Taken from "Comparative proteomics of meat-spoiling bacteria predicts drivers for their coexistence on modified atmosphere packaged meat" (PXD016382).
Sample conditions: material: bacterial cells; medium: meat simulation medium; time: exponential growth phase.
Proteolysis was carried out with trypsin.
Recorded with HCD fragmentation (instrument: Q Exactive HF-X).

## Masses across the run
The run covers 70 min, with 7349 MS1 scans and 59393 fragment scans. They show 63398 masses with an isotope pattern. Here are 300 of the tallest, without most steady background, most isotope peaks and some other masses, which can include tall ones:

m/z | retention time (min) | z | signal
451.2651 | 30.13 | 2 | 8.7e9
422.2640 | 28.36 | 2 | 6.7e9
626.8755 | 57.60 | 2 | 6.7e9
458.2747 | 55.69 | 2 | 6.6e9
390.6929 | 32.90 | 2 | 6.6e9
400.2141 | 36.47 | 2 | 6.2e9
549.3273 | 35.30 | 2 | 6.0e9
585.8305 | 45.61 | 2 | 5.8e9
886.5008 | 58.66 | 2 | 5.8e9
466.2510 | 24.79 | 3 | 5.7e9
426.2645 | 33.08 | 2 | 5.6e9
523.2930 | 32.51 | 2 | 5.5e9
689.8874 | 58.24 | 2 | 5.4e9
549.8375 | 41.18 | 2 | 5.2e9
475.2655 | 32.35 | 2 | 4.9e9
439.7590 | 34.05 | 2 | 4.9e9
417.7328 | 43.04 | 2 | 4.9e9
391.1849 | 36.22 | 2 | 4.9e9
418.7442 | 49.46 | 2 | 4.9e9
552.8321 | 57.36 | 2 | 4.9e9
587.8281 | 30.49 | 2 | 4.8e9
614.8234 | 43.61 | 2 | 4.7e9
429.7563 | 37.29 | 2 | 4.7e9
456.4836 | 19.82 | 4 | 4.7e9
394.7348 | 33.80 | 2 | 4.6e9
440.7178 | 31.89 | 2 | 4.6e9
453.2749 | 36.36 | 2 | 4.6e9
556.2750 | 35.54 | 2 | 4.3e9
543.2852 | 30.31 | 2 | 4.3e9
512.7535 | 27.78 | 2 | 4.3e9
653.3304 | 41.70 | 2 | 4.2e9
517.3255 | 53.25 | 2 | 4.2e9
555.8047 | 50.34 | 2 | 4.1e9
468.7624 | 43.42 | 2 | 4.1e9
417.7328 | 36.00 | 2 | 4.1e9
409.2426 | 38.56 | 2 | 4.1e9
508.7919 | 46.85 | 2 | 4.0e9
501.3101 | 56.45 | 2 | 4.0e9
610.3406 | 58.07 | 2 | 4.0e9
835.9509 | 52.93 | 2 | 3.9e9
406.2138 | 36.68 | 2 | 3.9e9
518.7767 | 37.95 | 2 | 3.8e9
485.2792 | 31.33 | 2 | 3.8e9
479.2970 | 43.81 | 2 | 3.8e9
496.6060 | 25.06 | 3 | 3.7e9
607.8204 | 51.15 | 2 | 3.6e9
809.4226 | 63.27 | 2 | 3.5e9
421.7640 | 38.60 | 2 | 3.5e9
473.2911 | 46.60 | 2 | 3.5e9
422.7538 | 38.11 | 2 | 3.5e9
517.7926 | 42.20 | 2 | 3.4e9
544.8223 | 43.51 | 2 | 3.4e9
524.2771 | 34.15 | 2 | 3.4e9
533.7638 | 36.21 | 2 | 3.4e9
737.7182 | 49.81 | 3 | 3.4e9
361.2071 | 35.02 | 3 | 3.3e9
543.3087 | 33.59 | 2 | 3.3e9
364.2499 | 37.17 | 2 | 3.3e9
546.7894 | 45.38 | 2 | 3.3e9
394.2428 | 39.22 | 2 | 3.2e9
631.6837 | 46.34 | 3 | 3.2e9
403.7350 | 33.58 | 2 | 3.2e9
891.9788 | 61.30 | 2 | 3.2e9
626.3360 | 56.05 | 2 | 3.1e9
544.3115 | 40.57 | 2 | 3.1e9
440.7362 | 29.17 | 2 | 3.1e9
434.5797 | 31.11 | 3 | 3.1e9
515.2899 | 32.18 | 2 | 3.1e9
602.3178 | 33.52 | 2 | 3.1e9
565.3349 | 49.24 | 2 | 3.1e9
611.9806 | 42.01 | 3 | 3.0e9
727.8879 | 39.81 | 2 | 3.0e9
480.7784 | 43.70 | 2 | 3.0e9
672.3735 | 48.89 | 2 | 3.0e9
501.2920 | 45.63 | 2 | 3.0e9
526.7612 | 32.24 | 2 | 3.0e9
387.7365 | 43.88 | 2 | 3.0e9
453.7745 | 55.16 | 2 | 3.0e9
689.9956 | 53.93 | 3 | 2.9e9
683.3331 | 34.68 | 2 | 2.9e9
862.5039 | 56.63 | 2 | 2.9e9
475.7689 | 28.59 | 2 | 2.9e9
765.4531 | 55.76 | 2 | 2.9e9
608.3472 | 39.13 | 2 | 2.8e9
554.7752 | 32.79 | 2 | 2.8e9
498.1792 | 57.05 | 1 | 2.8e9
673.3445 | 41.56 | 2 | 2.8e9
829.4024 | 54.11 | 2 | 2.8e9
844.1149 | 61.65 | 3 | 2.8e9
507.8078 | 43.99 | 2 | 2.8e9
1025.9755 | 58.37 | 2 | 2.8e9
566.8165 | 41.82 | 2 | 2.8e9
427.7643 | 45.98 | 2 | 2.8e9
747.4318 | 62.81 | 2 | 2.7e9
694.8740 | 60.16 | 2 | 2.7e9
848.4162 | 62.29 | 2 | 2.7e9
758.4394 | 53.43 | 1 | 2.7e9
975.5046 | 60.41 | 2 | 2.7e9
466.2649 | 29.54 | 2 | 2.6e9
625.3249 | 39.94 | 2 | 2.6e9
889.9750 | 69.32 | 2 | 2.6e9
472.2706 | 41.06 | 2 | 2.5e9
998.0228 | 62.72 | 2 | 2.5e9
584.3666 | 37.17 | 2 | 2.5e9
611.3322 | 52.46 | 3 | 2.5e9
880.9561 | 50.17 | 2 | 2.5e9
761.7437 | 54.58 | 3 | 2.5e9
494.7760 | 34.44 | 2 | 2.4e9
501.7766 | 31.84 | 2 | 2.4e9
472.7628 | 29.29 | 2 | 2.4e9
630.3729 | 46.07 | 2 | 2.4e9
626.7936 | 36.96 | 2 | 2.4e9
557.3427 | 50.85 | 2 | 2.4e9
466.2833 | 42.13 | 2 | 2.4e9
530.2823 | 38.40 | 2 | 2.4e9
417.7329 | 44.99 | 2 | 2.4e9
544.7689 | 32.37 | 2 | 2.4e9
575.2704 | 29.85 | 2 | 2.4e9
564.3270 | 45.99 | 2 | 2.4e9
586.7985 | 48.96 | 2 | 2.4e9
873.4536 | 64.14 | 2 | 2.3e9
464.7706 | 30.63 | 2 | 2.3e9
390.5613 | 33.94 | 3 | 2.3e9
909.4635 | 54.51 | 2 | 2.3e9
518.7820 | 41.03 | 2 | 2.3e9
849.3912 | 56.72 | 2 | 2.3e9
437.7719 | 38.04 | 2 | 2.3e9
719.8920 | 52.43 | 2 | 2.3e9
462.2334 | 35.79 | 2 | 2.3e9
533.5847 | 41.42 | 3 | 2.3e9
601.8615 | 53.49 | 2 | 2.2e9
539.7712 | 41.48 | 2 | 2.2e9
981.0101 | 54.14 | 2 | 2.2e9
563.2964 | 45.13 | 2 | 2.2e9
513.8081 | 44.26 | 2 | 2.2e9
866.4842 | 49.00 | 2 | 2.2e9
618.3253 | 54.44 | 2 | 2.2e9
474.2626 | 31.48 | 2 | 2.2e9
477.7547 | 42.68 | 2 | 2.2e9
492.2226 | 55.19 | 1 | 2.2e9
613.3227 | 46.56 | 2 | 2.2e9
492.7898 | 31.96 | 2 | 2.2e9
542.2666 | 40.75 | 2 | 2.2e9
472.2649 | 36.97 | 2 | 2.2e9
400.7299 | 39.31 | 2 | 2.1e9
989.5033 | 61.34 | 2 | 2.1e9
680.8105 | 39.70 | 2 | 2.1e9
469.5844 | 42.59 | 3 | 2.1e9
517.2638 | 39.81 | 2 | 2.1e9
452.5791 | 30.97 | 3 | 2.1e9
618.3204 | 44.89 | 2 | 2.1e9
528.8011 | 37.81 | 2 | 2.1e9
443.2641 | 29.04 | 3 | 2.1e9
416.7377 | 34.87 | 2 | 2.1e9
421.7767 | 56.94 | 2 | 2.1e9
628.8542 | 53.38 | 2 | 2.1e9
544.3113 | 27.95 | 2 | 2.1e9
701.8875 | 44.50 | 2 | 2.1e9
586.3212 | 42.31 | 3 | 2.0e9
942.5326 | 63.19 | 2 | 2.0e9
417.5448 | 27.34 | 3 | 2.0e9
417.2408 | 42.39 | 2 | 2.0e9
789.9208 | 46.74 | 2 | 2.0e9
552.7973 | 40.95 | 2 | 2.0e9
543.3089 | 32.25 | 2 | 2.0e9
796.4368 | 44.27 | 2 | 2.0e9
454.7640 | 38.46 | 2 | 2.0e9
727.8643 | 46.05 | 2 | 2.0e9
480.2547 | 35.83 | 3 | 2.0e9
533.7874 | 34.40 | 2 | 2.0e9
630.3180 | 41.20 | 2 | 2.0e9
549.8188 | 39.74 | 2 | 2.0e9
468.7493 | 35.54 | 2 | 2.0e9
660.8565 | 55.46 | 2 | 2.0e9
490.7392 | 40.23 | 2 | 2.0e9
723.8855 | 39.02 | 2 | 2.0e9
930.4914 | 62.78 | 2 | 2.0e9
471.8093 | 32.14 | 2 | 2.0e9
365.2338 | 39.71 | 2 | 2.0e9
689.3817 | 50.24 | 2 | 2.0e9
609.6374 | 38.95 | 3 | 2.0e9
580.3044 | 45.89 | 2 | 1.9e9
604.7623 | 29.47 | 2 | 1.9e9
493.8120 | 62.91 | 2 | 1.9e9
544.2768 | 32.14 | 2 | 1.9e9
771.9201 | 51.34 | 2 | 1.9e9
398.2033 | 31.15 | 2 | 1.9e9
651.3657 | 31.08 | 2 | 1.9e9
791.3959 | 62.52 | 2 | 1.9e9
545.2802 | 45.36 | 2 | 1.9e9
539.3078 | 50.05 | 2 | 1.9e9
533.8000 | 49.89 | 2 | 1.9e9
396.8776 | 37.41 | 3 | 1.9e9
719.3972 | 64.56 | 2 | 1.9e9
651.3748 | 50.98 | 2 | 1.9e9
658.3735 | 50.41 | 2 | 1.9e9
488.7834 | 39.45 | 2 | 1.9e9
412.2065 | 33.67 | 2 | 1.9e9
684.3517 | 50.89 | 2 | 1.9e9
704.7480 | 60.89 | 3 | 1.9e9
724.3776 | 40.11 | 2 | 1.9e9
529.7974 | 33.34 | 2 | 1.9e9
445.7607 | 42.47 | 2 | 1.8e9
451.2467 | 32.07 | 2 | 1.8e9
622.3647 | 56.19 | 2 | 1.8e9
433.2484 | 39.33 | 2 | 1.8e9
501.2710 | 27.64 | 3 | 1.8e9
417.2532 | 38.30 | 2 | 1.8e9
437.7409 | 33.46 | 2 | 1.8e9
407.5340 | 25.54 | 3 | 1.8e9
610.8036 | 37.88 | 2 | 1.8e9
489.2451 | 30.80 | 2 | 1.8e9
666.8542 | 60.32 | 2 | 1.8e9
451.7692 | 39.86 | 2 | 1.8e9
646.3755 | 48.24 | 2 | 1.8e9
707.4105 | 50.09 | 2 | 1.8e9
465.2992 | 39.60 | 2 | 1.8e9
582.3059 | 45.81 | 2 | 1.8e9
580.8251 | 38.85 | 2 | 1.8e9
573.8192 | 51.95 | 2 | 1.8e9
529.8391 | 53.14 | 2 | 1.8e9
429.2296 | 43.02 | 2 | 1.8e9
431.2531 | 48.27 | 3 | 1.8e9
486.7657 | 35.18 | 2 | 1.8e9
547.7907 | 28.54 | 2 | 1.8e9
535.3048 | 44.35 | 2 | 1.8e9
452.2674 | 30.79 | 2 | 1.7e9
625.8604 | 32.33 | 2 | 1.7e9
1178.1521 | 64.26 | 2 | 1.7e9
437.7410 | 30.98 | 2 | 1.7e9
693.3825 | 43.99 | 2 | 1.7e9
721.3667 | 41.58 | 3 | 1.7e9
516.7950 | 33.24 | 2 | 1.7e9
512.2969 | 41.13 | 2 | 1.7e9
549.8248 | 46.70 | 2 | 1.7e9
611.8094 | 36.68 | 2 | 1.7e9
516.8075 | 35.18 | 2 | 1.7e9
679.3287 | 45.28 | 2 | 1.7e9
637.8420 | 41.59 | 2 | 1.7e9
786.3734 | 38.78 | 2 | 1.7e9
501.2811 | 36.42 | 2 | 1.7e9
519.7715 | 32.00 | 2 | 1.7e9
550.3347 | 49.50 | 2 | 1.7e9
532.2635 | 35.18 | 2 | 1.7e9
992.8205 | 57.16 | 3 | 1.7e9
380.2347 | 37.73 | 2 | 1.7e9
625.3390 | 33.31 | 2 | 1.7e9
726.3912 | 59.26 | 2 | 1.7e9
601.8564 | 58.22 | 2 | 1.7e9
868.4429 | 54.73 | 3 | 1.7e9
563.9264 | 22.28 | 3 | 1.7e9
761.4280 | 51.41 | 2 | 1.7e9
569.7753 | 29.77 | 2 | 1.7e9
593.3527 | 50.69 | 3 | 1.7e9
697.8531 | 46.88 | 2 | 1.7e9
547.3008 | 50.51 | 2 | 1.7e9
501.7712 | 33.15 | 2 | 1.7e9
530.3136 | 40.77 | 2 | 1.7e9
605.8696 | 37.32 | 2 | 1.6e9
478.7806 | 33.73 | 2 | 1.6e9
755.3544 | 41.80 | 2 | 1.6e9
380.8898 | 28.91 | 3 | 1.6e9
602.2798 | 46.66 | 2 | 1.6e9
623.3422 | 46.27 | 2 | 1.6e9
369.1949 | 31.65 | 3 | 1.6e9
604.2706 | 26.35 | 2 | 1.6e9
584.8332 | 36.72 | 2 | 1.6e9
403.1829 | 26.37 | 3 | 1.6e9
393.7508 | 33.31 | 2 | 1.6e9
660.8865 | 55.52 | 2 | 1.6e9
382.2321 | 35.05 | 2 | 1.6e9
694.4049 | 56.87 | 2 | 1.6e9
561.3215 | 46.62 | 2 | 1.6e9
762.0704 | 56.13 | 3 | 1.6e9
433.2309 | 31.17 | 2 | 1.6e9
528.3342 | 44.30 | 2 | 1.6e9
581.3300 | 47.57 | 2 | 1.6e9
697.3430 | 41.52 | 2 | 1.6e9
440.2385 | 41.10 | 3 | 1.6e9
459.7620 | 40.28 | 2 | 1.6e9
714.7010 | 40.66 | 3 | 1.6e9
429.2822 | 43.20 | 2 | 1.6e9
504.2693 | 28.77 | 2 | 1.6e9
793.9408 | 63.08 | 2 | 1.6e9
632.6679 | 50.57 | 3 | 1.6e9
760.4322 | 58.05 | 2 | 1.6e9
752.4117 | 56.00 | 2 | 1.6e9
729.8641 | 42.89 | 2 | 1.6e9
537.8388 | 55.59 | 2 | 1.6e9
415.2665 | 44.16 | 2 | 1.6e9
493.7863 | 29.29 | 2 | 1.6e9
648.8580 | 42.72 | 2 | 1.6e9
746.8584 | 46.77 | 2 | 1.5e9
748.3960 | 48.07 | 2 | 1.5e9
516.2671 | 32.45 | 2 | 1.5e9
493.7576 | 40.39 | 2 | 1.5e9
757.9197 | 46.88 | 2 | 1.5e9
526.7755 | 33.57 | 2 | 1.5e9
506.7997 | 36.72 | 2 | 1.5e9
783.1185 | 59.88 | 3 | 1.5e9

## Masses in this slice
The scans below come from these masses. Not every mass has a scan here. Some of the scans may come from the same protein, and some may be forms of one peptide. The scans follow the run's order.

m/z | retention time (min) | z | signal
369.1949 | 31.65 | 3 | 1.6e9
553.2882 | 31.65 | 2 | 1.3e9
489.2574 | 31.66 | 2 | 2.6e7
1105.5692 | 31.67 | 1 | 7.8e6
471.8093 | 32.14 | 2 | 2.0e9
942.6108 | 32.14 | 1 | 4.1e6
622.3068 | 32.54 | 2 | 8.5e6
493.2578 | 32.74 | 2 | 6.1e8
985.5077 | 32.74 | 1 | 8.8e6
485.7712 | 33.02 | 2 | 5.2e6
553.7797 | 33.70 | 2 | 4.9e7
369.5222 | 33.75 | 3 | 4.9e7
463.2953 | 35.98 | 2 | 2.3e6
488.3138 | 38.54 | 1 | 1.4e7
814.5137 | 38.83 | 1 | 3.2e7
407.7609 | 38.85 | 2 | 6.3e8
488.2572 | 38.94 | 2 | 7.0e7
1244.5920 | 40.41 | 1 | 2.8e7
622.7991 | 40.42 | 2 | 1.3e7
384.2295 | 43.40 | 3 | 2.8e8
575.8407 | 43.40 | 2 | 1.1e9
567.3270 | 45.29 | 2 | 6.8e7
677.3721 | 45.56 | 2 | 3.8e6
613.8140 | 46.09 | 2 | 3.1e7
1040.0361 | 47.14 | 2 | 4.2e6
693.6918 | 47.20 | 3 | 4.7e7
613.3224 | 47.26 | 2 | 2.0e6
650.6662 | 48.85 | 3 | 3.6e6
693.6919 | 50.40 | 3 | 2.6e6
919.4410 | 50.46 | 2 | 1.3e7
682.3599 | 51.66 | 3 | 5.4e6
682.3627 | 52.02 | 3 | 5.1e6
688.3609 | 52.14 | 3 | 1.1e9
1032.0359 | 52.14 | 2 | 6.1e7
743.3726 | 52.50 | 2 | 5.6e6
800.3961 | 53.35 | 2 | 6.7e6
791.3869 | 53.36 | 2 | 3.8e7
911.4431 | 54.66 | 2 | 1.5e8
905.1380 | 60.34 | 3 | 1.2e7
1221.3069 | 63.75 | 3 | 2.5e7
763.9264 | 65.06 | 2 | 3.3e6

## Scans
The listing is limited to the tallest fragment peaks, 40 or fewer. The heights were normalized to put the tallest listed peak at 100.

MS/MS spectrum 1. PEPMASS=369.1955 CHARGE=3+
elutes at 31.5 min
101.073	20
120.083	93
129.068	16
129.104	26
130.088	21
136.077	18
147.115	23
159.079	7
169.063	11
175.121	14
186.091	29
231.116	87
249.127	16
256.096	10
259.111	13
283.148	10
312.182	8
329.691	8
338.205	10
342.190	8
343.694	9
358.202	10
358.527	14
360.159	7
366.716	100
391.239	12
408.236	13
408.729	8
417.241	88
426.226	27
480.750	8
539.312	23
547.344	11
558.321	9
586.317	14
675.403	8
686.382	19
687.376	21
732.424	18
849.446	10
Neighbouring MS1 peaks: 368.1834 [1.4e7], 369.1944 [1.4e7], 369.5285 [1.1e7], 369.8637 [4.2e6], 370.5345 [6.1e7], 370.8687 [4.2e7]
Fragment ions:
- 120.083: immonium F
- 426.226: y3
- 539.312: y4
- 101.073: a2
- 686.382: y5
- 136.077: immonium Y
- 129.068: b2
- 175.121: y1
- 849.446: y6
- 343.694: y5^2
- 312.182: y2
Putative peptide: AGQYFINHR
P(correct): 99%
Competing matches: none close

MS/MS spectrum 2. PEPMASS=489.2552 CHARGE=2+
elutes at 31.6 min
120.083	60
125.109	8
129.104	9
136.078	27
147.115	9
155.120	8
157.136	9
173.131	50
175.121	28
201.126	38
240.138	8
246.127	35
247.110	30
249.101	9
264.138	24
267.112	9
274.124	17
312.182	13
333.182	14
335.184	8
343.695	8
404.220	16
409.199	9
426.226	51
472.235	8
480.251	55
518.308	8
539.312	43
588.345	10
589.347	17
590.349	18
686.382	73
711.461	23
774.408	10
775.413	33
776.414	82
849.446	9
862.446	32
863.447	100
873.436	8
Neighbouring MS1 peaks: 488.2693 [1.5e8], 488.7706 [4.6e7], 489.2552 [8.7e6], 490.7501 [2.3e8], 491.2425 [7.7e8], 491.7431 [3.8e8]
Against scan 1, this peptide measures about 128.07 Da lighter. The two peak together, so the shorter may have broken off the longer in the ion source. Recurring here: scan 1's y1, y2, y3, y4, y5, y5^2 and y6.
Fragment ions:
- 686.382: y5
- 120.083: immonium F
- 480.251: p-18^2
- 426.226: y3
- 539.312: y4
- 175.121: y1
- 136.078: immonium Y
- 264.138: a2
- 274.124: b2-18
- 312.182: y2
- 849.446: y6
- 409.199: y3-17
- 335.184: y5-17^2
- 343.695: y5^2
Putative peptide: QYFINHR
P(correct): 99%
Competing matches: none close

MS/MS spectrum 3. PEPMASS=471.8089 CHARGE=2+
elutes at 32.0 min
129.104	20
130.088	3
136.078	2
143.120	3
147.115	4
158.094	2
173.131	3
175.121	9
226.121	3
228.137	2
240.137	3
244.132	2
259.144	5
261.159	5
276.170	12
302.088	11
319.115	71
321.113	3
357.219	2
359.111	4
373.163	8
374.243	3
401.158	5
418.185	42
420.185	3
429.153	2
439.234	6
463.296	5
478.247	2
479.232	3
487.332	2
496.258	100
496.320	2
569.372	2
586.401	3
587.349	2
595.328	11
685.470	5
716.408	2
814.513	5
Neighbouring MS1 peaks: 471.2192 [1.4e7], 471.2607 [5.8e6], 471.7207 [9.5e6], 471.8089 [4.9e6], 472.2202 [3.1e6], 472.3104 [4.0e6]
Fragment ions:
- 129.104: y1-18
- 261.159: y2
- 814.513: y7
- 685.470: y6
- 463.296: p-17^2
- 147.115: y1
- 586.401: y5
- 130.088: y1-17
- 240.137: b2-18
- 374.243: y3
- 487.332: y4
- 569.372: b5
- 244.132: y2-17
- 357.219: b3
Putative peptide: KEVVLLNK
P(correct): 90%
Competing matches: none close

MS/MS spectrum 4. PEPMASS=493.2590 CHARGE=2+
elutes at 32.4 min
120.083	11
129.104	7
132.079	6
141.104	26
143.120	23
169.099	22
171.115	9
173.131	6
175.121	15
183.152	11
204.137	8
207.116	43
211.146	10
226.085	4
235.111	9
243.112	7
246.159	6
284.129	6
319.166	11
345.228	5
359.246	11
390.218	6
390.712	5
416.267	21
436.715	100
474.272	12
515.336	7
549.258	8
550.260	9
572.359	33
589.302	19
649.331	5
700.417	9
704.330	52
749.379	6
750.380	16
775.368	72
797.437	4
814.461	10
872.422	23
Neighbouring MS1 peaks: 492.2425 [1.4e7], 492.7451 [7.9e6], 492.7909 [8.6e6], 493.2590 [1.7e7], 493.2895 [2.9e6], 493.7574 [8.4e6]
Fragment ions:
- 436.715: y8^2
- 775.368: y7
- 704.330: y6
- 141.104: PA-28 internal
- 872.422: y8
- 169.099: PA internal
- 589.302: y5
- 175.121: y1
- 474.272: y4
- 359.246: y3
- 183.152: a2
- 211.146: b2
- 284.129: PAN[Deamidated] internal
Putative peptide: IPAN[Deamidated]DDAIR
P(correct): 99%
Competing matches: none close

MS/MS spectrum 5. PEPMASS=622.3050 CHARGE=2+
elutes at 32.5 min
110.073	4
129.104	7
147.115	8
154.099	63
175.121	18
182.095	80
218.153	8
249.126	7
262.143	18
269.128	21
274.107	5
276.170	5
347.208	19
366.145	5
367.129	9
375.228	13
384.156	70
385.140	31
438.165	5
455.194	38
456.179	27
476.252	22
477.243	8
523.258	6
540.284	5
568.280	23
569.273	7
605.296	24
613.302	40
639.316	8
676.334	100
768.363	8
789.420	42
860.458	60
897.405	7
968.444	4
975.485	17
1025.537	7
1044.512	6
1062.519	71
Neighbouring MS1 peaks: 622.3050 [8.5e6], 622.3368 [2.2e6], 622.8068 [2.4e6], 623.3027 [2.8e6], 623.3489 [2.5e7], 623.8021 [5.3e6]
Fragment ions: none
Putative peptide: unidentified

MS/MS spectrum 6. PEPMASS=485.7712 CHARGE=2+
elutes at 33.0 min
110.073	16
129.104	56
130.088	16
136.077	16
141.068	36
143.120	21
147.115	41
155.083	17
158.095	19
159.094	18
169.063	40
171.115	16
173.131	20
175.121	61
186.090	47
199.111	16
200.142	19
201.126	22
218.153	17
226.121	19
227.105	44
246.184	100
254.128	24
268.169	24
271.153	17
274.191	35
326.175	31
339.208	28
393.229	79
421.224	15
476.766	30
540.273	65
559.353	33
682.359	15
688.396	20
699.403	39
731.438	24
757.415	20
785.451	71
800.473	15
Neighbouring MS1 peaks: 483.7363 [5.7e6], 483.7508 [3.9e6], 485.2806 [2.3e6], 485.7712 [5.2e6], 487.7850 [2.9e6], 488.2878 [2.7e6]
Fragment ions:
- 246.184: y2
- 393.229: y7^2
- 785.451: y7
- 540.273: PEVVD internal
- 129.104: y1-18
- 186.090: b2
- 147.115: y1
- 169.063: b2-17
- 559.353: y5
- 326.175: PEV internal
- 476.766: p-18^2
- 688.396: y6
- 158.095: a2
- 130.088: y1-17
Putative peptide: ANPEVVDVK
P(correct): 99%
Competing matches: none close

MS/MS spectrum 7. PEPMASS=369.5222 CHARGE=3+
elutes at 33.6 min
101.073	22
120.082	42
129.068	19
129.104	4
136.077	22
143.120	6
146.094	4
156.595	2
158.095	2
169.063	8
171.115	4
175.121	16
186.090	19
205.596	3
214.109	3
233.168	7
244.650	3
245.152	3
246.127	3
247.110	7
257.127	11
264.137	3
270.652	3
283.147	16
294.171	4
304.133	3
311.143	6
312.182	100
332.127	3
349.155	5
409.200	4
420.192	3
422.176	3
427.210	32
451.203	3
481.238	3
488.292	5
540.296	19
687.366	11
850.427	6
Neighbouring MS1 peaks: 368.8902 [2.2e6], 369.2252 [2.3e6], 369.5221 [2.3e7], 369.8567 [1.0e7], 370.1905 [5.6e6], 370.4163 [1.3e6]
Relative to scan 1, the neutral mass is about 0.98 Da heavier. Shared peaks include that scan's b2, y1 and y2. Moved by the same mass: scan 1's y3 to 427.210, y4 to 540.296, y5 to 687.366, y6 to 850.427.
Fragment ions:
- 312.182: y2
- 120.082: immonium F
- 427.210: y3
- 136.077: immonium Y
- 101.073: a2
- 186.090: GQ internal
- 540.296: y4
- 129.068: b2
- 175.121: y1
- 283.147: YF-28 internal
- 257.127: b3
- 687.366: y5
- 311.143: YF internal
- 850.427: y6
- 349.155: GQY internal
- 294.171: y2-18
- 409.200: y3-18
- 420.192: b4
- 270.652: y4^2
- 214.109: y3^2
- 481.238: y7-17^2
- 205.596: y3-17^2
- 158.095: y1-17
- 156.595: y2^2
Putative peptide: AGQYFIN[Deamidated]HR
P(correct): 99%
Competing matches: none close

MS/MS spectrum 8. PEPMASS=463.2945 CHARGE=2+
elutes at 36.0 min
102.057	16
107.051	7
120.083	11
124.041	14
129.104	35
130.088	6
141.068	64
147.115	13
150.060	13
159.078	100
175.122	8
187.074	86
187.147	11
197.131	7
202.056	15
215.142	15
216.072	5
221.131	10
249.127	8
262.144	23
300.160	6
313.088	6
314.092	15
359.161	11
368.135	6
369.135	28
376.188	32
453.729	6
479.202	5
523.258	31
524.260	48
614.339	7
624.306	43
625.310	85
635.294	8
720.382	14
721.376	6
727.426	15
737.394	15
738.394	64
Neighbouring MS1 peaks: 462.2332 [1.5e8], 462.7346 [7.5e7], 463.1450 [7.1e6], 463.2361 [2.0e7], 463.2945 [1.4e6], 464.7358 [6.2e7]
Fragment ions: none
Putative peptide: none found

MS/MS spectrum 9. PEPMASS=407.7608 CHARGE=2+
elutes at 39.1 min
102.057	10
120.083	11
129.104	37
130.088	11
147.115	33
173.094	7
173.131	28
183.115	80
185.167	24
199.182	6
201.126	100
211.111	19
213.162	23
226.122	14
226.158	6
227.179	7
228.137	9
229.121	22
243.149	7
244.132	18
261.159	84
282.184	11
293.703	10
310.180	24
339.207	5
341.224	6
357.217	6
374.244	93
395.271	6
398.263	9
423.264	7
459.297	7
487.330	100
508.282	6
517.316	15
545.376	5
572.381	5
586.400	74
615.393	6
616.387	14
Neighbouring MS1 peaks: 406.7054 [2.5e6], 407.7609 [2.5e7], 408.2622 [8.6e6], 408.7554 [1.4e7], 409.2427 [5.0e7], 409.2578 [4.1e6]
Relative to scan 3, this peptide measures about 128.10 Da lighter. Recurring here: that scan's y1, y2, y3, y4 and y5. Moved by the same mass: that scan's b3 to 229.121 (b2 here).
Fragment ions:
- 487.330: y4
- 201.126: a2
- 374.244: y3
- 261.159: y2
- 586.400: y5
- 129.104: y1-18
- 147.115: y1
- 185.167: VL-28 internal
- 310.180: b3-18
- 213.162: VL internal
- 229.121: b2
- 211.111: b2-18
- 244.132: y2-17
- 130.088: y1-17
- 293.703: y5^2
- 102.057: a1
- 228.137: LN internal
- 227.179: LL internal
- 243.149: y2-18
- 423.264: b4-18
- 199.182: LL-28 internal
- 357.217: y3-17
- 341.224: LLN internal
Putative peptide: EVVLLNK
P(correct): 98%
Competing matches: none close

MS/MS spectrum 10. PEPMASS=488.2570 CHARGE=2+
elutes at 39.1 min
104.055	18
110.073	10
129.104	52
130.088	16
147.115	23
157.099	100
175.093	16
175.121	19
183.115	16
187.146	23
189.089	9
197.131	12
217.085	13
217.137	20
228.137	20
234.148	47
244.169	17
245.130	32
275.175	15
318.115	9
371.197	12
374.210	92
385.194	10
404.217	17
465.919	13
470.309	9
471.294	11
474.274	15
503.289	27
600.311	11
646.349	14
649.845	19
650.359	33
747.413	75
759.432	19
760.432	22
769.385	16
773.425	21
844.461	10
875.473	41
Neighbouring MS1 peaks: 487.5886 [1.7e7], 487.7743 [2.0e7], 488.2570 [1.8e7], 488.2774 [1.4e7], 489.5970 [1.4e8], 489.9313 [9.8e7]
Fragment ions:
- 773.425: y7
- 175.121: y1
- 104.055: immonium M
- 175.093: a2
- 474.274: y4
- 844.461: y8
- 318.115: b3
Putative peptide: MADAIIEGR
P(correct): 90%
Competing matches: none close
Probable second peptide in the scan: VGAPFVEGAK (2+, m/z 487.78): y1 147.115, b2 157.099, b3 228.137, y3 275.175, y4 404.217, y5 503.289, y6 650.359, y7 747.413, y9 875.473

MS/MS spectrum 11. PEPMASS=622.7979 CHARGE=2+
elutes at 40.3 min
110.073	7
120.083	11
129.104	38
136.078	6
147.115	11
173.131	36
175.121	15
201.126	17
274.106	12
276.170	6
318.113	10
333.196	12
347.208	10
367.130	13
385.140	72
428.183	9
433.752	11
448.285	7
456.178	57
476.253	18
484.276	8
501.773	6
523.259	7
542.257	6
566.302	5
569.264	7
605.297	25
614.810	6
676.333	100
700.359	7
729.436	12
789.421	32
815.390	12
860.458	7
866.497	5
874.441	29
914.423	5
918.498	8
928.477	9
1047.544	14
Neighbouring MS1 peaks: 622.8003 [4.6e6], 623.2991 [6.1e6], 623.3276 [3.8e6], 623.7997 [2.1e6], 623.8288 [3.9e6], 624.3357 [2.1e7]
Fragment ions:
- 676.333: y6
- 385.140: b4
- 456.178: b5
- 789.421: y7
- 605.297: y5
- 476.253: y4
- 175.121: y1
- 367.130: b4-18
- 274.106: ASD internal
- 347.208: y3
- 428.183: a5
- 569.264: b6
- 860.458: y8
- 276.170: y2
Putative peptide: [Gln->pyro-Glu]-QASDAIAEEATR
P(correct): 99%
Competing matches: none close

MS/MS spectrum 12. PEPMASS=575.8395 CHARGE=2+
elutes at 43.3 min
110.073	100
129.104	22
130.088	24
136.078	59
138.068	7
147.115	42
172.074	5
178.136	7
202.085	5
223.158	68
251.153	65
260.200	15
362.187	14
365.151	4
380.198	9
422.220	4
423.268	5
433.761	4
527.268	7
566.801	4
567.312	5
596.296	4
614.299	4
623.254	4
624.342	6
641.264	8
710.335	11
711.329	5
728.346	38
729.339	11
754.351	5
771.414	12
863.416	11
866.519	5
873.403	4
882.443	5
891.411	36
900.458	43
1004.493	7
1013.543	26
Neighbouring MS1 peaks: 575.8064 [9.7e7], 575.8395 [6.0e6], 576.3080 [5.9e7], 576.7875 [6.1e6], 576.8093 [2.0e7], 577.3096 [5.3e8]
Fragment ions:
- 110.073: immonium H
- 147.115: y1
- 130.088: y1-17
- 129.104: y1-18
- 172.074: b2
- 866.519: y7
- 433.761: y7^2
- 422.220: b4
Putative peptide: NGIHIIDLQK
P(correct): 85%
Competing matches: none close
Probable second peptide in the scan: HLEFSNYIK (2+, m/z 575.81): b2 251.153, y2 260.200, b3 380.198, y3 423.268, b4 527.268, b5 614.299, y5 624.342, b6 728.346, y6 771.414, b7 891.411, y7 900.458, b8 1004.493, y8 1013.543

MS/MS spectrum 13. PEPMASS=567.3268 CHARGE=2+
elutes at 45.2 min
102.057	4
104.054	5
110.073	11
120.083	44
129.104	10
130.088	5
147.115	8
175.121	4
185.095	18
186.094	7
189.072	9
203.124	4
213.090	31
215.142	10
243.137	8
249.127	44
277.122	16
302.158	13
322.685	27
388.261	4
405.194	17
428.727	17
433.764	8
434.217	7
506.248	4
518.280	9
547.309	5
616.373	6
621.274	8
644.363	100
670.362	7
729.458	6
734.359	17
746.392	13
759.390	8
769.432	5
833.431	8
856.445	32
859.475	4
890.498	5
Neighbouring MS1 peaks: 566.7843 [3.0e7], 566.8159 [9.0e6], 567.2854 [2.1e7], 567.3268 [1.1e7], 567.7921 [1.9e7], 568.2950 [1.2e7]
Compared with scan 12, this peptide measures about 17.03 Da lighter. Recurring here: that scan's y1 and y7^2. Moved by the same mass: that scan's b4 to 405.194.
Fragment ions:
- 405.194: b4
- 746.392: b7
- 110.073: immonium H
- 129.104: y1-18
- 518.280: b5
- 147.115: y1
- 433.764: y7^2
- 729.458: y6
- 616.373: y5
- 130.088: y1-17
- 388.261: y3
- 859.475: b8
Putative peptide: N[Ammonia-loss]GIHIIDLQK
P(correct): 70%
Competing matches: none close

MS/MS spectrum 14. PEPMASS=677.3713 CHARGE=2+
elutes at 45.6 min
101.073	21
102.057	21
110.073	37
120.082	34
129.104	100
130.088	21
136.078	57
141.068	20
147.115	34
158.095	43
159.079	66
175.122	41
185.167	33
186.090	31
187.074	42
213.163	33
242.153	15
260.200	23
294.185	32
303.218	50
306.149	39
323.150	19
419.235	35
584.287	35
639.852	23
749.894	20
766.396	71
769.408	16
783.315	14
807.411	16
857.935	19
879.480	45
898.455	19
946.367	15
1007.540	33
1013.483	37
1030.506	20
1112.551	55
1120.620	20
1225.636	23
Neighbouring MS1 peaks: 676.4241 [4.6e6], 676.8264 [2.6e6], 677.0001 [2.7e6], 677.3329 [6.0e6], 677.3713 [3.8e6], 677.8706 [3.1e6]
Fragment ions:
- 136.078: immonium Y
- 1112.551: y9
- 158.095: y1-17
- 175.122: y1
- 1013.483: y8
- 120.082: immonium F
- 1225.636: y10
- 102.057: immonium E
- 898.455: y7
- 769.408: y6
Putative peptide: KLVDEAYNFVR
P(correct): 99%
Competing matches: none close

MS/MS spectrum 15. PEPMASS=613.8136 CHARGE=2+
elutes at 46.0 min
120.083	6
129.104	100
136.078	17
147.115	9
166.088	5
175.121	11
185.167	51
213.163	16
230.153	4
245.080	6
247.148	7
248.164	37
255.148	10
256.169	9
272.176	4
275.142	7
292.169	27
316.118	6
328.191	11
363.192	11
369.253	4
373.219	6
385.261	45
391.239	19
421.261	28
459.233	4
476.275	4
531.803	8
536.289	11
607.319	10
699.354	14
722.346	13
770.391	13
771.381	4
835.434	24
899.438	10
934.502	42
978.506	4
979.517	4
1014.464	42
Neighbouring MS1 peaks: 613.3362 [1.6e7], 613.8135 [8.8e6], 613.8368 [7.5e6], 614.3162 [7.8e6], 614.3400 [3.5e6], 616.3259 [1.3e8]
Fragment ions:
- 185.167: a2
- 1014.464: y8
- 421.261: y3
- 136.078: immonium Y
- 213.163: b2
- 699.354: y5
- 770.391: y6
- 175.121: y1
- 328.191: b3
- 536.289: y4
- 899.438: y7
- 316.118: DEA internal
- 120.083: immonium F
Putative peptide: LVDEAYN[Deamidated]FVR
P(correct): 99%
Competing matches: none close

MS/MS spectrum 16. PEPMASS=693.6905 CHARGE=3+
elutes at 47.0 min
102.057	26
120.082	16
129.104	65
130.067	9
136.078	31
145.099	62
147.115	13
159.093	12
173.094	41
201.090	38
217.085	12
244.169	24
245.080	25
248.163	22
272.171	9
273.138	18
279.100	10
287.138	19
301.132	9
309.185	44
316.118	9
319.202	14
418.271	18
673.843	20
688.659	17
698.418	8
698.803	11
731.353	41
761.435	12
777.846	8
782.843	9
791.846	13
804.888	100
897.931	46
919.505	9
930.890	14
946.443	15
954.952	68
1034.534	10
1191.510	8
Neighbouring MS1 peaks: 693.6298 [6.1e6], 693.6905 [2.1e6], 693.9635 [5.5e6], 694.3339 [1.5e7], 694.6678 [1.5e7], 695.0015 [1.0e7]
Fragment ions:
- 129.104: y1-18
- 102.057: immonium E
- 244.169: y2
- 120.082: immonium F
- 147.115: y1
- 761.435: y6
- 1034.534: y9
- 919.505: y8
- 698.418: b6
Putative peptide: LKDLEVM[Oxidation]AEDGTFEQLPK
P(correct): 90%
Competing matches: none close

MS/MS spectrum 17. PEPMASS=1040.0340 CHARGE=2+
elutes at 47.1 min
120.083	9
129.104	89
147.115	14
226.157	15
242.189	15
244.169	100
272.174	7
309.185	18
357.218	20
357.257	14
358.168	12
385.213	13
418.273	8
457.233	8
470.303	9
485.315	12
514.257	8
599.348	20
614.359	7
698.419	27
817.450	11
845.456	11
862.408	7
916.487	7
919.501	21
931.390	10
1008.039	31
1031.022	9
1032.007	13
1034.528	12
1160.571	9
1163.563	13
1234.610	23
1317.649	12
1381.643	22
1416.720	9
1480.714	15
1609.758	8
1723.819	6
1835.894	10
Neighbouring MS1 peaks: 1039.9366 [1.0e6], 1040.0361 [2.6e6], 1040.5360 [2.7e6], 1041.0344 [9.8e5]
The same neutral mass as scan 16, in a different charge state and at about the same time. Recurring here: scan 16's b6, y1, y2, y8 and y9.
Fragment ions:
- 244.169: y2
- 129.104: y1-18
- 1008.039: p-64^2
- 698.419: b6
- 1234.610: y11
- 1381.643: y12
- 919.501: y8
- 599.348: b5
- 357.218: b3
- 242.189: b2
- 226.157: y2-18
- 1480.714: y13
- 147.115: y1
- 357.257: y3
- 1163.563: y10
- 1317.649: y12-64
- 358.168: DLE internal
- 1034.528: y9
- 485.315: y4
- 845.456: b7
- 1835.894: b16
- 1031.022: p-18^2
- 1160.571: b10
- 120.083: immonium F
- 1416.720: y13-64
- 470.303: b4
- 1609.758: y14
- 457.233: DLEV internal
- 916.487: b8
- 614.359: y5
Putative peptide: LKDLEVM[Oxidation]AEDGTFEQLPK
P(correct): 99%
Competing matches: none close

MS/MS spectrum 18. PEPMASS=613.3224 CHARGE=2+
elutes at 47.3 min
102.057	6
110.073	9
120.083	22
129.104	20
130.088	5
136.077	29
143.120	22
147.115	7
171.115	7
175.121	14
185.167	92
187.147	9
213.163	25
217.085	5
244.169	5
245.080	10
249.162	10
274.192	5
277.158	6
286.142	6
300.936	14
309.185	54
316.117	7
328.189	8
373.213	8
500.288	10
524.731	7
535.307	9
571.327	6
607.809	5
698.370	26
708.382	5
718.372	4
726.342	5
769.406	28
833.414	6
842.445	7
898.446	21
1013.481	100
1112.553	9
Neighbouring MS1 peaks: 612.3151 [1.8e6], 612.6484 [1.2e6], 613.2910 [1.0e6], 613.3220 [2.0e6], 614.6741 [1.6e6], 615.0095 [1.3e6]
Compared with scan 15, the neutral mass is about 0.98 Da lighter. Shared peaks include that scan's b2, b3 and y1. Shifted by that mass: that scan's y4 to 535.307, y5 to 698.370, y6 to 769.406, y7 to 898.446, y8 to 1013.481.
Fragment ions:
- 1013.481: y8
- 185.167: a2
- 136.077: immonium Y
- 769.406: y6
- 698.370: y5
- 213.163: b2
- 120.083: immonium F
- 898.446: y7
- 175.121: y1
- 245.080: DE internal
- 1112.553: y9
- 535.307: y4
- 328.189: b3
- 316.117: DEA internal
- 102.057: immonium E
- 217.085: DE-28 internal
- 274.192: y2
Putative peptide: LVDEAYNFVR
P(correct): 99%
Competing matches: none close

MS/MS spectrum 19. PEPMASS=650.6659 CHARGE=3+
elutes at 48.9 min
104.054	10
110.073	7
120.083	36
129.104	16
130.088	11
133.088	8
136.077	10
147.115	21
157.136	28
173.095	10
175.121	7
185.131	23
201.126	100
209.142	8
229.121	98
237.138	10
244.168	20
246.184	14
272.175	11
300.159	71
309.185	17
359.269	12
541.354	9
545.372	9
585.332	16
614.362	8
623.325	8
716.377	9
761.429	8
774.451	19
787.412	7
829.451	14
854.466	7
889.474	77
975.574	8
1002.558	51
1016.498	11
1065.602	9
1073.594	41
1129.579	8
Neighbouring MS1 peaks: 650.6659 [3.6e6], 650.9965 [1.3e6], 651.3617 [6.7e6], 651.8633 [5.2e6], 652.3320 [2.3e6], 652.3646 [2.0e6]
Fragment ions: none
Putative peptide: unidentified

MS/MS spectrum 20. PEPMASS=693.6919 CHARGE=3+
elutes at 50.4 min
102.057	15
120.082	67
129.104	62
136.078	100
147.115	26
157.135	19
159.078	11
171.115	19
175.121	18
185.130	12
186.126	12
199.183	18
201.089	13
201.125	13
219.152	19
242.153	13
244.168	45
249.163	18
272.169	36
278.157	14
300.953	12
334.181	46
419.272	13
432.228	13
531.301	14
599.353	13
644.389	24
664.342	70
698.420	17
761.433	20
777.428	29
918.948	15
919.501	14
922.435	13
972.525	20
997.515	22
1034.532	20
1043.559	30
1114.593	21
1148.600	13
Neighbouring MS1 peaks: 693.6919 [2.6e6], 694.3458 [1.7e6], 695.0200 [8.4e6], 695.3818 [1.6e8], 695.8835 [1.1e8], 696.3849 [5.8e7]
Same neutral mass as scan 17, at another charge, but 3 min later. Recurring here: that scan's b5, b6, y1, y2, y8 and y9.
Fragment ions:
- 120.082: immonium F
- 129.104: y1-18
- 244.168: y2
- 147.115: y1
- 1034.532: y9
- 761.433: y6
- 698.420: b6
- 102.057: immonium E
- 919.501: y8
- 599.353: b5
Putative peptide: LKDLEVM[Oxidation]AEDGTFEQLPK
P(correct): 90%
Competing matches: none close

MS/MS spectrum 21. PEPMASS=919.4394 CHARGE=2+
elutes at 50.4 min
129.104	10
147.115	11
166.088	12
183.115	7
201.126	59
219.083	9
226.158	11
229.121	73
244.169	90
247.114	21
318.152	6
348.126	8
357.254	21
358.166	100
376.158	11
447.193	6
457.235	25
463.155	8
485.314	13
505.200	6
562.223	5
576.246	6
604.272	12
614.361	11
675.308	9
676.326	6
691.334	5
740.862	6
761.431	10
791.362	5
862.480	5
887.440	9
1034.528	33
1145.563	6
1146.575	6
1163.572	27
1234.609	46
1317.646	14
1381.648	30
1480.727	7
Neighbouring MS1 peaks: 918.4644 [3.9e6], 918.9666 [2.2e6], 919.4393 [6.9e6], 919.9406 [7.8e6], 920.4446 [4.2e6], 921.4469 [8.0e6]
Compared with scan 16, the neutral mass is about 241.19 Da lighter. The peaks in common include that scan's y1, y2, y6 and y9. Shifted by that mass: that scan's b6 to 457.235 (b4 here).
Fragment ions:
- 358.166: b3
- 244.169: y2
- 229.121: b2
- 201.126: a2
- 1234.609: y11
- 1034.528: y9
- 1381.648: y12
- 1163.572: y10
- 457.235: b4
- 247.114: VM[Oxidation] internal
- 357.254: y3
- 1317.646: y12-64
- 485.314: y4
- 604.272: b5
- 376.158: EVM[Oxidation] internal
- 226.158: y2-18
- 614.361: y5
- 147.115: y1
- 761.431: y6
- 129.104: y1-18
- 219.083: M[Oxidation]A internal
- 675.308: b6
- 887.440: p-64^2
- 348.126: M[Oxidation]AE internal
- 463.155: M[Oxidation]AED internal
- 1480.727: y13
- 447.193: EVM[Oxidation]A internal
- 1146.575: y10-18+i
- 318.152: VM[Oxidation]A internal
- 740.862: y13^2
- 1145.563: y10-18
- 862.480: y7
- 691.334: y12^2
Putative peptide: DLEVM[Oxidation]AEDGTFEQLPK
P(correct): 99%
Competing matches: none close

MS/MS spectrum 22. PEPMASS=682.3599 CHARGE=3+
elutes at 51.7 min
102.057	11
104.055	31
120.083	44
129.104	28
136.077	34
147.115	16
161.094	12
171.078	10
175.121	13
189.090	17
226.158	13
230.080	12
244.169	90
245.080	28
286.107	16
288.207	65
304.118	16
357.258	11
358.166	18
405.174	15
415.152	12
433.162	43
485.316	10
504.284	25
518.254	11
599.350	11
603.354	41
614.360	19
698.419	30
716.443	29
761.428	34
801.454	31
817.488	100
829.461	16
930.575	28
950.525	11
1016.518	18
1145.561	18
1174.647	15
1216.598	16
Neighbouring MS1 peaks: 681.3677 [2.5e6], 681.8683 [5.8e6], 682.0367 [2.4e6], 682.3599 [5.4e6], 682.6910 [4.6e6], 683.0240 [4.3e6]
Relative to scan 16, this peptide measures about 33.99 Da lighter. Shared peaks include scan 16's b6, y1, y2 and y6.
Fragment ions:
- 244.169: y2
- 120.083: immonium F
- 761.428: y6
- 104.055: immonium M
- 698.419: b6
- 129.104: y1-18
- 614.360: y5
- 358.166: DLE internal
- 1145.561: y10
- 1016.518: y9
- 147.115: y1
- 829.461: b7
- 1216.598: y11
- 226.158: y2-18
- 102.057: immonium E
- 357.258: y3
- 599.350: b5
- 485.316: y4
Putative peptide: LKDLEVMAED[Dehydrated]GTFEQLPK
P(correct): 50%
Competing matches: LKDLEVMAEDGT[Dehydrated]FEQLPK - 35%
Localization is not certain.

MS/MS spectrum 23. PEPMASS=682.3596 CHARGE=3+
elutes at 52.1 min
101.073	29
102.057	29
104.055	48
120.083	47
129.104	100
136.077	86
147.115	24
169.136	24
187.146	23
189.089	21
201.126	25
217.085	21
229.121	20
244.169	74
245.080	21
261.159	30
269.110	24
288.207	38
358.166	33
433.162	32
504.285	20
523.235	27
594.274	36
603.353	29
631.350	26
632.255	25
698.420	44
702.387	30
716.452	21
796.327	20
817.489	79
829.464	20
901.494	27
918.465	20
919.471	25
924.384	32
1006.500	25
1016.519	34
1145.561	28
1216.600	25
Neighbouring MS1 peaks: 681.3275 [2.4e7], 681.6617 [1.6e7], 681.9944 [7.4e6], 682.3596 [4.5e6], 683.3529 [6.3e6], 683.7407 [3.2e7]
Fragment ions:
- 129.104: y1-18
- 244.169: y2
- 104.055: immonium M
- 120.083: immonium F
- 698.420: b6
- 1016.519: y9
- 358.166: DLE internal
- 101.073: immonium Q
- 102.057: immonium E
- 1145.561: y10
- 901.494: y8
- 1216.600: y11
- 147.115: y1
- 829.464: b7
Putative peptide: LKDLEVMAEDGT[Dehydrated]FEQLPK
P(correct): 25%
Competing matches: LKDLEVMAEDGTFE[Dehydrated]QLPK - 10%
Localization is not certain.

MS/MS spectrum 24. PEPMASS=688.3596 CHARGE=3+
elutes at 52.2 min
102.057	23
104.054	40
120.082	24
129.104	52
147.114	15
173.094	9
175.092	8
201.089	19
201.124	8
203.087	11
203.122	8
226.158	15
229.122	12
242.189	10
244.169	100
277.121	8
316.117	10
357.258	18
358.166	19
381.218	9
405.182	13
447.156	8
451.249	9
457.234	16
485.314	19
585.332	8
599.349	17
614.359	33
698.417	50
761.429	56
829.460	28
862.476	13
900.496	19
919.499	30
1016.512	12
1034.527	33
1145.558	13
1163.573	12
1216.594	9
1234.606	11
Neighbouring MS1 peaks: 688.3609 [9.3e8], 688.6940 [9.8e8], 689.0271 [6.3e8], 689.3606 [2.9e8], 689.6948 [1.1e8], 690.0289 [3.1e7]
Relative to scan 16, this peptide measures about 15.99 Da lighter. Recurring here: that scan's b6, y1, y2, y6, y8 and y9.
Fragment ions:
- 244.169: y2
- 761.429: y6
- 129.104: y1-18
- 698.417: b6
- 104.054: immonium M
- 614.359: y5
- 1034.527: y9
- 919.499: y8
- 829.460: b7
- 120.082: immonium F
- 102.057: immonium E
- 485.314: y4
- 900.496: b8
- 358.166: DLE internal
- 201.089: AE internal
- 599.349: b5
- 457.234: DLEV internal
- 226.158: y2-18
- 147.114: y1
- 405.182: FEQ internal
- 862.476: y7
- 1145.558: y10-18
- 1016.512: y9-18
- 1163.573: y10
- 229.122: DL internal
- 203.087: MA internal
- 1234.606: y11
- 242.189: b2
- 316.117: AED internal
- 173.094: AE-28 internal
- 1216.594: y11-18
- 381.218: y6^2
- 451.249: y8-18^2
- 447.156: MAED internal
- 277.121: FE internal
- 175.092: MA-28 internal
- 201.124: DL-28 internal
Putative peptide: LKDLEVMAEDGTFEQLPK
P(correct): 99%
Competing matches: none close

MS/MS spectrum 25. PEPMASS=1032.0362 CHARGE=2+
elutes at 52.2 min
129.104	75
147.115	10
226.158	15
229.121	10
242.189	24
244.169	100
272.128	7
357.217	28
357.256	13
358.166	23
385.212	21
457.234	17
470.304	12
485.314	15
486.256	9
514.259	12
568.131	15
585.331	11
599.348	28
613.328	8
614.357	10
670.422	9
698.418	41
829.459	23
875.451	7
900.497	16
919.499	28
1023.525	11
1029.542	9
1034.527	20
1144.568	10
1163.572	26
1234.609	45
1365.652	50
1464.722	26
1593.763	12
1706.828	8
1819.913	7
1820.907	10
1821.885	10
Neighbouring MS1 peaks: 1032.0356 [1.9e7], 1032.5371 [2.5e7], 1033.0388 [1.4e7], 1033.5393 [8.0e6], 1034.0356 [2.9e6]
Same neutral mass as scan 24, at another charge and at about the same time. Recurring here: that scan's y1, y2, y4, y5, y8, y9, y10 and y11.
Fragment ions:
- 244.169: y2
- 129.104: y1-18
- 1365.652: y12
- 1234.609: y11
- 698.418: b6
- 357.217: b3
- 919.499: y8
- 599.348: b5
- 1464.722: y13
- 1163.572: y10
- 242.189: b2
- 829.459: b7
- 358.166: DLE internal
- 1034.527: y9
- 457.234: DLEV internal
- 900.497: b8
- 485.314: y4
- 226.158: y2-18
- 357.256: y3
- 470.304: b4
- 1593.763: y14
- 1023.525: p-17^2
- 1144.568: b10
- 1820.907: b16+i
- 1821.885: y16
- 614.357: y5
- 147.115: y1
- 229.121: DL internal
- 1029.542: b9
- 670.422: a6
- 1706.828: b15
- 1819.913: b16
Putative peptide: LKDLEVMAEDGTFEQLPK
P(correct): 99%
Competing matches: none close

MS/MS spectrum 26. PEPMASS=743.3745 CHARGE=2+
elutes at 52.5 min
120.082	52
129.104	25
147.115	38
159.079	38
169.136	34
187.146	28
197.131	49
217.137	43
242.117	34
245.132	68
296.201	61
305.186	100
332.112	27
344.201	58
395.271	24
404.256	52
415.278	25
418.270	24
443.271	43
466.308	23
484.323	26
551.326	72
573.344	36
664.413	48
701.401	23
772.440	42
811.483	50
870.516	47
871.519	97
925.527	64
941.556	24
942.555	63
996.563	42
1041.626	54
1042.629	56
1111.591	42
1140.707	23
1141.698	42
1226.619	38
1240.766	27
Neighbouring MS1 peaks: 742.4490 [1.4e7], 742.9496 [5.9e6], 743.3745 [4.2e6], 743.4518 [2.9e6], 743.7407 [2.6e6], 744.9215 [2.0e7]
Fragment ions:
- 305.186: y3
- 551.326: y5
- 925.527: y8
- 120.082: immonium F
- 404.256: y4
- 811.483: y7
- 664.413: y6
- 1111.591: y10
- 996.563: y9
- 1226.619: y11
- 147.115: y1
- 159.079: b2
- 242.117: b3-18
- 332.112: TDD internal
- 129.104: y1-18
Putative peptide: ASTDDANFLFVGTK
P(correct): 99%
Competing matches: none close

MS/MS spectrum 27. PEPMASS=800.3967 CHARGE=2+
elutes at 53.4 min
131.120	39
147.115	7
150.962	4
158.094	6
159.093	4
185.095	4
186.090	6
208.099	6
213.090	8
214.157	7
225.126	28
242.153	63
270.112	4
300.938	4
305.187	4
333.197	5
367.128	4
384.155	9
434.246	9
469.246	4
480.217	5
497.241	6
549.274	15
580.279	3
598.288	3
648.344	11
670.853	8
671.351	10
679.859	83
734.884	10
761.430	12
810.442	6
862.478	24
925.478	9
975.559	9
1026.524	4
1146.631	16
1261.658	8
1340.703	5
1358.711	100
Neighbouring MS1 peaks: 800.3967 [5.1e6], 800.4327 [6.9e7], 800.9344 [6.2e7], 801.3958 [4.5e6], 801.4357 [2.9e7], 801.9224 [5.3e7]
Fragment ions:
- 147.115: y1
- 186.090: b2
- 158.094: a2
- 305.187: y3
Putative peptide: NASTDDANFLFVGTK
P(correct): 60%
Competing matches: none close

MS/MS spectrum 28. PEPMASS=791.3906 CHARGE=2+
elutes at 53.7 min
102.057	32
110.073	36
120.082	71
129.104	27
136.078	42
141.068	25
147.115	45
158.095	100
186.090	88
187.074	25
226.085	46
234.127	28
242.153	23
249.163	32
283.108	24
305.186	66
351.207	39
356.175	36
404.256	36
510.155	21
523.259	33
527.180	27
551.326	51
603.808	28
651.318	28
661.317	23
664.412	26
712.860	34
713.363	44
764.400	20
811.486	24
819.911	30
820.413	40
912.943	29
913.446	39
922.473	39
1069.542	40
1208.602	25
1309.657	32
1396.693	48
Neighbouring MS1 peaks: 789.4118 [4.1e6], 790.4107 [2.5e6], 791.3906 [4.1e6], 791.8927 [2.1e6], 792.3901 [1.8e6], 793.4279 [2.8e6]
Fragment ions:
- 158.095: a2
- 186.090: b2
- 120.082: immonium F
- 305.186: y3
- 551.326: y5
- 1396.693: y13
- 147.115: y1
- 404.256: y4
- 1309.657: y12
- 129.104: y1-18
- 664.412: y6
- 187.074: DA internal
- 1208.602: y11
- 811.486: y7
Putative peptide: NASTD[Dehydrated]DANFLFVGTK
P(correct): 40%
Competing matches: NASTDD[Dehydrated]ANFLFVGTK - 40%
Localization is not certain.

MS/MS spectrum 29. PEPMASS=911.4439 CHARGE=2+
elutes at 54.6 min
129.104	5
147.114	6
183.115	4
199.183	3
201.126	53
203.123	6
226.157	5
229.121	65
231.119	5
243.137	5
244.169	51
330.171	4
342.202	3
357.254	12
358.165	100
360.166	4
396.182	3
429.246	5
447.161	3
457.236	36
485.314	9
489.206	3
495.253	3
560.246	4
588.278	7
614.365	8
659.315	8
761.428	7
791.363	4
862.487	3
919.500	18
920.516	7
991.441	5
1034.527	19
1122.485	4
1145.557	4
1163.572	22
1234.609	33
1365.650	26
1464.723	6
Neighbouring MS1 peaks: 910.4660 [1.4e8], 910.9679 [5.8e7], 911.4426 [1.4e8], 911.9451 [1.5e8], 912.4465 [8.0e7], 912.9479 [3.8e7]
Against scan 21, the neutral mass is about 15.99 Da lighter. The peaks in common include scan 21's y2, y3, y4, y5, y6, y9, y10 and y11. Shifted by that mass: that scan's b5 to 588.278, b6 to 659.315, y12 to 1365.650, y13 to 1464.723.
Fragment ions:
- 358.165: b3
- 229.121: b2
- 201.126: a2
- 244.169: y2
- 457.236: b4
- 1234.609: y11
- 1365.650: y12
- 1163.572: y10
- 1034.527: y9
- 919.500: y8
- 357.254: y3
- 485.314: y4
- 659.315: b6
- 614.365: y5
- 588.278: b5
- 761.428: y6
- 147.114: y1
- 203.123: VM-28 internal
- 1464.723: y13
- 226.157: y2-18
- 129.104: y1-18
- 243.137: LE internal
- 231.119: VM internal
- 330.171: a3
- 360.166: EVM internal
- 1145.557: y10-18
- 447.161: MAED internal
Putative peptide: DLEVMAEDGTFEQLPK
P(correct): 99%
Competing matches: none close

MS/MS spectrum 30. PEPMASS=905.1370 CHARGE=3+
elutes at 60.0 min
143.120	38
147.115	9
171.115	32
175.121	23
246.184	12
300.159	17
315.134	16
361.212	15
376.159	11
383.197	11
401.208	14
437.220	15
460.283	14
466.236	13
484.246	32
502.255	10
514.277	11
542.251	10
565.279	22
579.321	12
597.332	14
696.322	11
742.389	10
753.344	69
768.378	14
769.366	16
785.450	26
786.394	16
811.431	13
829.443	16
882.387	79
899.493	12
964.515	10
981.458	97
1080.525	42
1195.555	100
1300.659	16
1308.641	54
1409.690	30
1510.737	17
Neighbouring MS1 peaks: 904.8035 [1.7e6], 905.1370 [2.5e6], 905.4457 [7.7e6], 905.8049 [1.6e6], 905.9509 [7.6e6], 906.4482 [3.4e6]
Fragment ions:
- 785.450: y7
- 1510.737: b14-17
- 786.394: b7
- 1300.659: y12
- 769.366: b7-17
- 315.134: b3
- 361.212: y3
- 460.283: y4
- 768.378: b7-18
- 246.184: y2
- 899.493: y8
- 964.515: b9-18
- 147.115: y1
Putative peptide: EANMLNIPVVAM[Oxidation]IDTNANPEVVDVK with an M+1 precursor
P(correct): 90%
Competing matches: none close

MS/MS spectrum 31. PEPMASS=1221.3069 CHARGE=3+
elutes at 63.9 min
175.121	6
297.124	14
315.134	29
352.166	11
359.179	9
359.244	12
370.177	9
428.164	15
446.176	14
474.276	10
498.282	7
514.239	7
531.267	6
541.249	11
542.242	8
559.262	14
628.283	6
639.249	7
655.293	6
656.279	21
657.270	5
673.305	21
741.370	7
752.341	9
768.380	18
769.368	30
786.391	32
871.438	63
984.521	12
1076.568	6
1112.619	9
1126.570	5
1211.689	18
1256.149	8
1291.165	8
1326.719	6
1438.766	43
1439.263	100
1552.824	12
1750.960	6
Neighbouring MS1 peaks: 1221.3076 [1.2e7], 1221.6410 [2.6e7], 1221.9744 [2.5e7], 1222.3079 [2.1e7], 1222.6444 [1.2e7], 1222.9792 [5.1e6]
Relative to scan 4, this peptide measures about 2676.40 Da heavier. Recurring here: that scan's y1, y3 and y4.
Fragment ions:
- 1439.263: y27^2+i
- 871.438: y8
- 1438.766: y27^2
- 786.391: b7
- 769.368: b7-17
- 315.134: b3
- 656.279: b6-17
- 673.305: b6
- 768.380: b7-18
- 1211.689: y11
- 428.164: b4-18
- 297.124: b3-18
- 559.262: b5
- 446.176: b4
- 359.244: y3
- 984.521: y9
- 541.249: b5-18
- 474.276: y4
- 359.179: NML internal
- 1112.619: y10
- 1291.165: y24^2
- 498.282: PVVAM internal
- 175.121: y1
- 1326.719: y12
- 655.293: b6-18
- 531.267: a5
- 1750.960: y16
Putative peptide: EANMLNIPVVAMIDTNANPEVVDVKIPANDDAIR
P(correct): 90%
Competing matches: none close

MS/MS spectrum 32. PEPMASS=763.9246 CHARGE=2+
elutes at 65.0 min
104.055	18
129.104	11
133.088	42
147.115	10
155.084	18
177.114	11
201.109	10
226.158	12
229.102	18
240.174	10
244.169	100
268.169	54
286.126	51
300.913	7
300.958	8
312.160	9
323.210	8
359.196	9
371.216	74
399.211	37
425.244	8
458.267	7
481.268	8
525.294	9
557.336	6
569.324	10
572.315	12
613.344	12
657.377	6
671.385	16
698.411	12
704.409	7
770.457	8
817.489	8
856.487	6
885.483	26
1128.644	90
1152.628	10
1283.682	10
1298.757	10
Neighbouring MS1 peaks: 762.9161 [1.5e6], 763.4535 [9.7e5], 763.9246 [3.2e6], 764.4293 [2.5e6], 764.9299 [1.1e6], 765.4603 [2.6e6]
Fragment ions:
- 244.169: y2
- 1128.644: y10
- 371.216: a4
- 268.169: PGL internal
- 286.126: b3
- 399.211: b4
- 155.084: PG internal
- 229.102: b2
- 104.055: immonium M
- 671.385: PDVLFV internal
- 572.315: PDVLF internal
- 698.411: y13^2
- 226.158: y2-18
- 129.104: y1-18
- 201.109: a2
- 147.115: y1
- 1283.682: b12
- 1298.757: y12
- 312.160: PDV internal
- 359.196: y3
- 817.489: y7
- 425.244: LPDV internal
- 704.409: y6
- 458.267: y4
- 557.336: y5
Putative peptide: MPGLPDVLFVVDPK
P(correct): 99%
Competing matches: none close

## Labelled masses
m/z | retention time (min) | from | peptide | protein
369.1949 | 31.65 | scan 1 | AGQYFINHR | rpsB
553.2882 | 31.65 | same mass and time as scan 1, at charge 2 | AGQYFINHR | rpsB
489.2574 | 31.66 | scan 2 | QYFINHR | rpsB
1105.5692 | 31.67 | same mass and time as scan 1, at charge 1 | AGQYFINHR | rpsB
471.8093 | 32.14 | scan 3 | KEVVLLNK | rpsB
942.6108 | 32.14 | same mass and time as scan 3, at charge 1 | KEVVLLNK | rpsB
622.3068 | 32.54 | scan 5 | no label | -
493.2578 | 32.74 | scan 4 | IPAN[Deamidated]DDAIR | rpsB
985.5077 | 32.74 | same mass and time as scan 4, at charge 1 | IPAN[Deamidated]DDAIR | rpsB
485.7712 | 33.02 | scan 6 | ANPEVVDVK | rpsB
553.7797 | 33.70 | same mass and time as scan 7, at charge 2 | AGQYFIN[Deamidated]HR | rpsB
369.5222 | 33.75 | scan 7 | AGQYFIN[Deamidated]HR | rpsB
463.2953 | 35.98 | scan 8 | no label | -
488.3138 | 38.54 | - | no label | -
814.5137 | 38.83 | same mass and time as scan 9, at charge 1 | EVVLLNK | rpsB
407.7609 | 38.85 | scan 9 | EVVLLNK | rpsB
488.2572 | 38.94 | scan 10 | MADAIIEGR | rpsB
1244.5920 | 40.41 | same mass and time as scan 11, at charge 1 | [Gln->pyro-Glu]-QASDAIAEEATR | rpsB
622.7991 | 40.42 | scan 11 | [Gln->pyro-Glu]-QASDAIAEEATR | rpsB
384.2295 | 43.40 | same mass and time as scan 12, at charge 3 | NGIHIIDLQK | rpsB
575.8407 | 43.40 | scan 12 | NGIHIIDLQK | rpsB
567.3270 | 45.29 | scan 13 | N[Ammonia-loss]GIHIIDLQK (uncertain) | rpsB, if the peptide is right
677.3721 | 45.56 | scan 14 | KLVDEAYNFVR | rpsB
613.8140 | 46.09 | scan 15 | LVDEAYN[Deamidated]FVR | rpsB
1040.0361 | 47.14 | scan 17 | LKDLEVM[Oxidation]AEDGTFEQLPK | rpsB
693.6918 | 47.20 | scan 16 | LKDLEVM[Oxidation]AEDGTFEQLPK | rpsB
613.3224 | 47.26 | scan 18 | LVDEAYNFVR | rpsB
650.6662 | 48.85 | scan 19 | no label | -
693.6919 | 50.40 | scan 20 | LKDLEVM[Oxidation]AEDGTFEQLPK | rpsB
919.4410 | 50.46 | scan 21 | DLEVM[Oxidation]AEDGTFEQLPK | rpsB
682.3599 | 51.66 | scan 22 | LKDLEVMAED[Dehydrated]GTFEQLPK (site uncertain) | rpsB
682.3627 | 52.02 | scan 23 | LKDLEVMAEDGT[Dehydrated]FEQLPK (only a guess) | rpsB, if the peptide is right
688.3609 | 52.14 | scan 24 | LKDLEVMAEDGTFEQLPK | rpsB
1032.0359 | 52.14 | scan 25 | LKDLEVMAEDGTFEQLPK | rpsB
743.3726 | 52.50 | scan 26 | ASTDDANFLFVGTK | rpsB
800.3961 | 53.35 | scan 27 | NASTDDANFLFVGTK (uncertain) | rpsB, if the peptide is right
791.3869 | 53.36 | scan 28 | NASTD[Dehydrated]DANFLFVGTK (site uncertain) | rpsB
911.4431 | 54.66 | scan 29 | DLEVMAEDGTFEQLPK | rpsB
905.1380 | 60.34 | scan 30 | EANMLNIPVVAM[Oxidation]IDTNANPEVVDVK with an M+1 precursor | rpsB
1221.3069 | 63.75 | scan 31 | EANMLNIPVVAMIDTNANPEVVDVKIPANDDAIR | rpsB
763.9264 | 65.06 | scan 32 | MPGLPDVLFVVDPK | rpsB

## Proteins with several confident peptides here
- Scans 1, 2, 3, 4, 6, 7, 9, 10, 11, 12, 14, 15, 16, 17, 18, 20, 21, 22, 24, 25, 26, 28, 29, 30, 31 and 32: 18 peptides of Small ribosomal subunit protein uS2 (rpsB, A0A9Q3SYW6). These scans cover residues 36-45, 48-73, 75-95, 114-139, 154-167, 175-208 and 217-225 of its 258 residues. Scans 13, 23 and 27 may belong here too.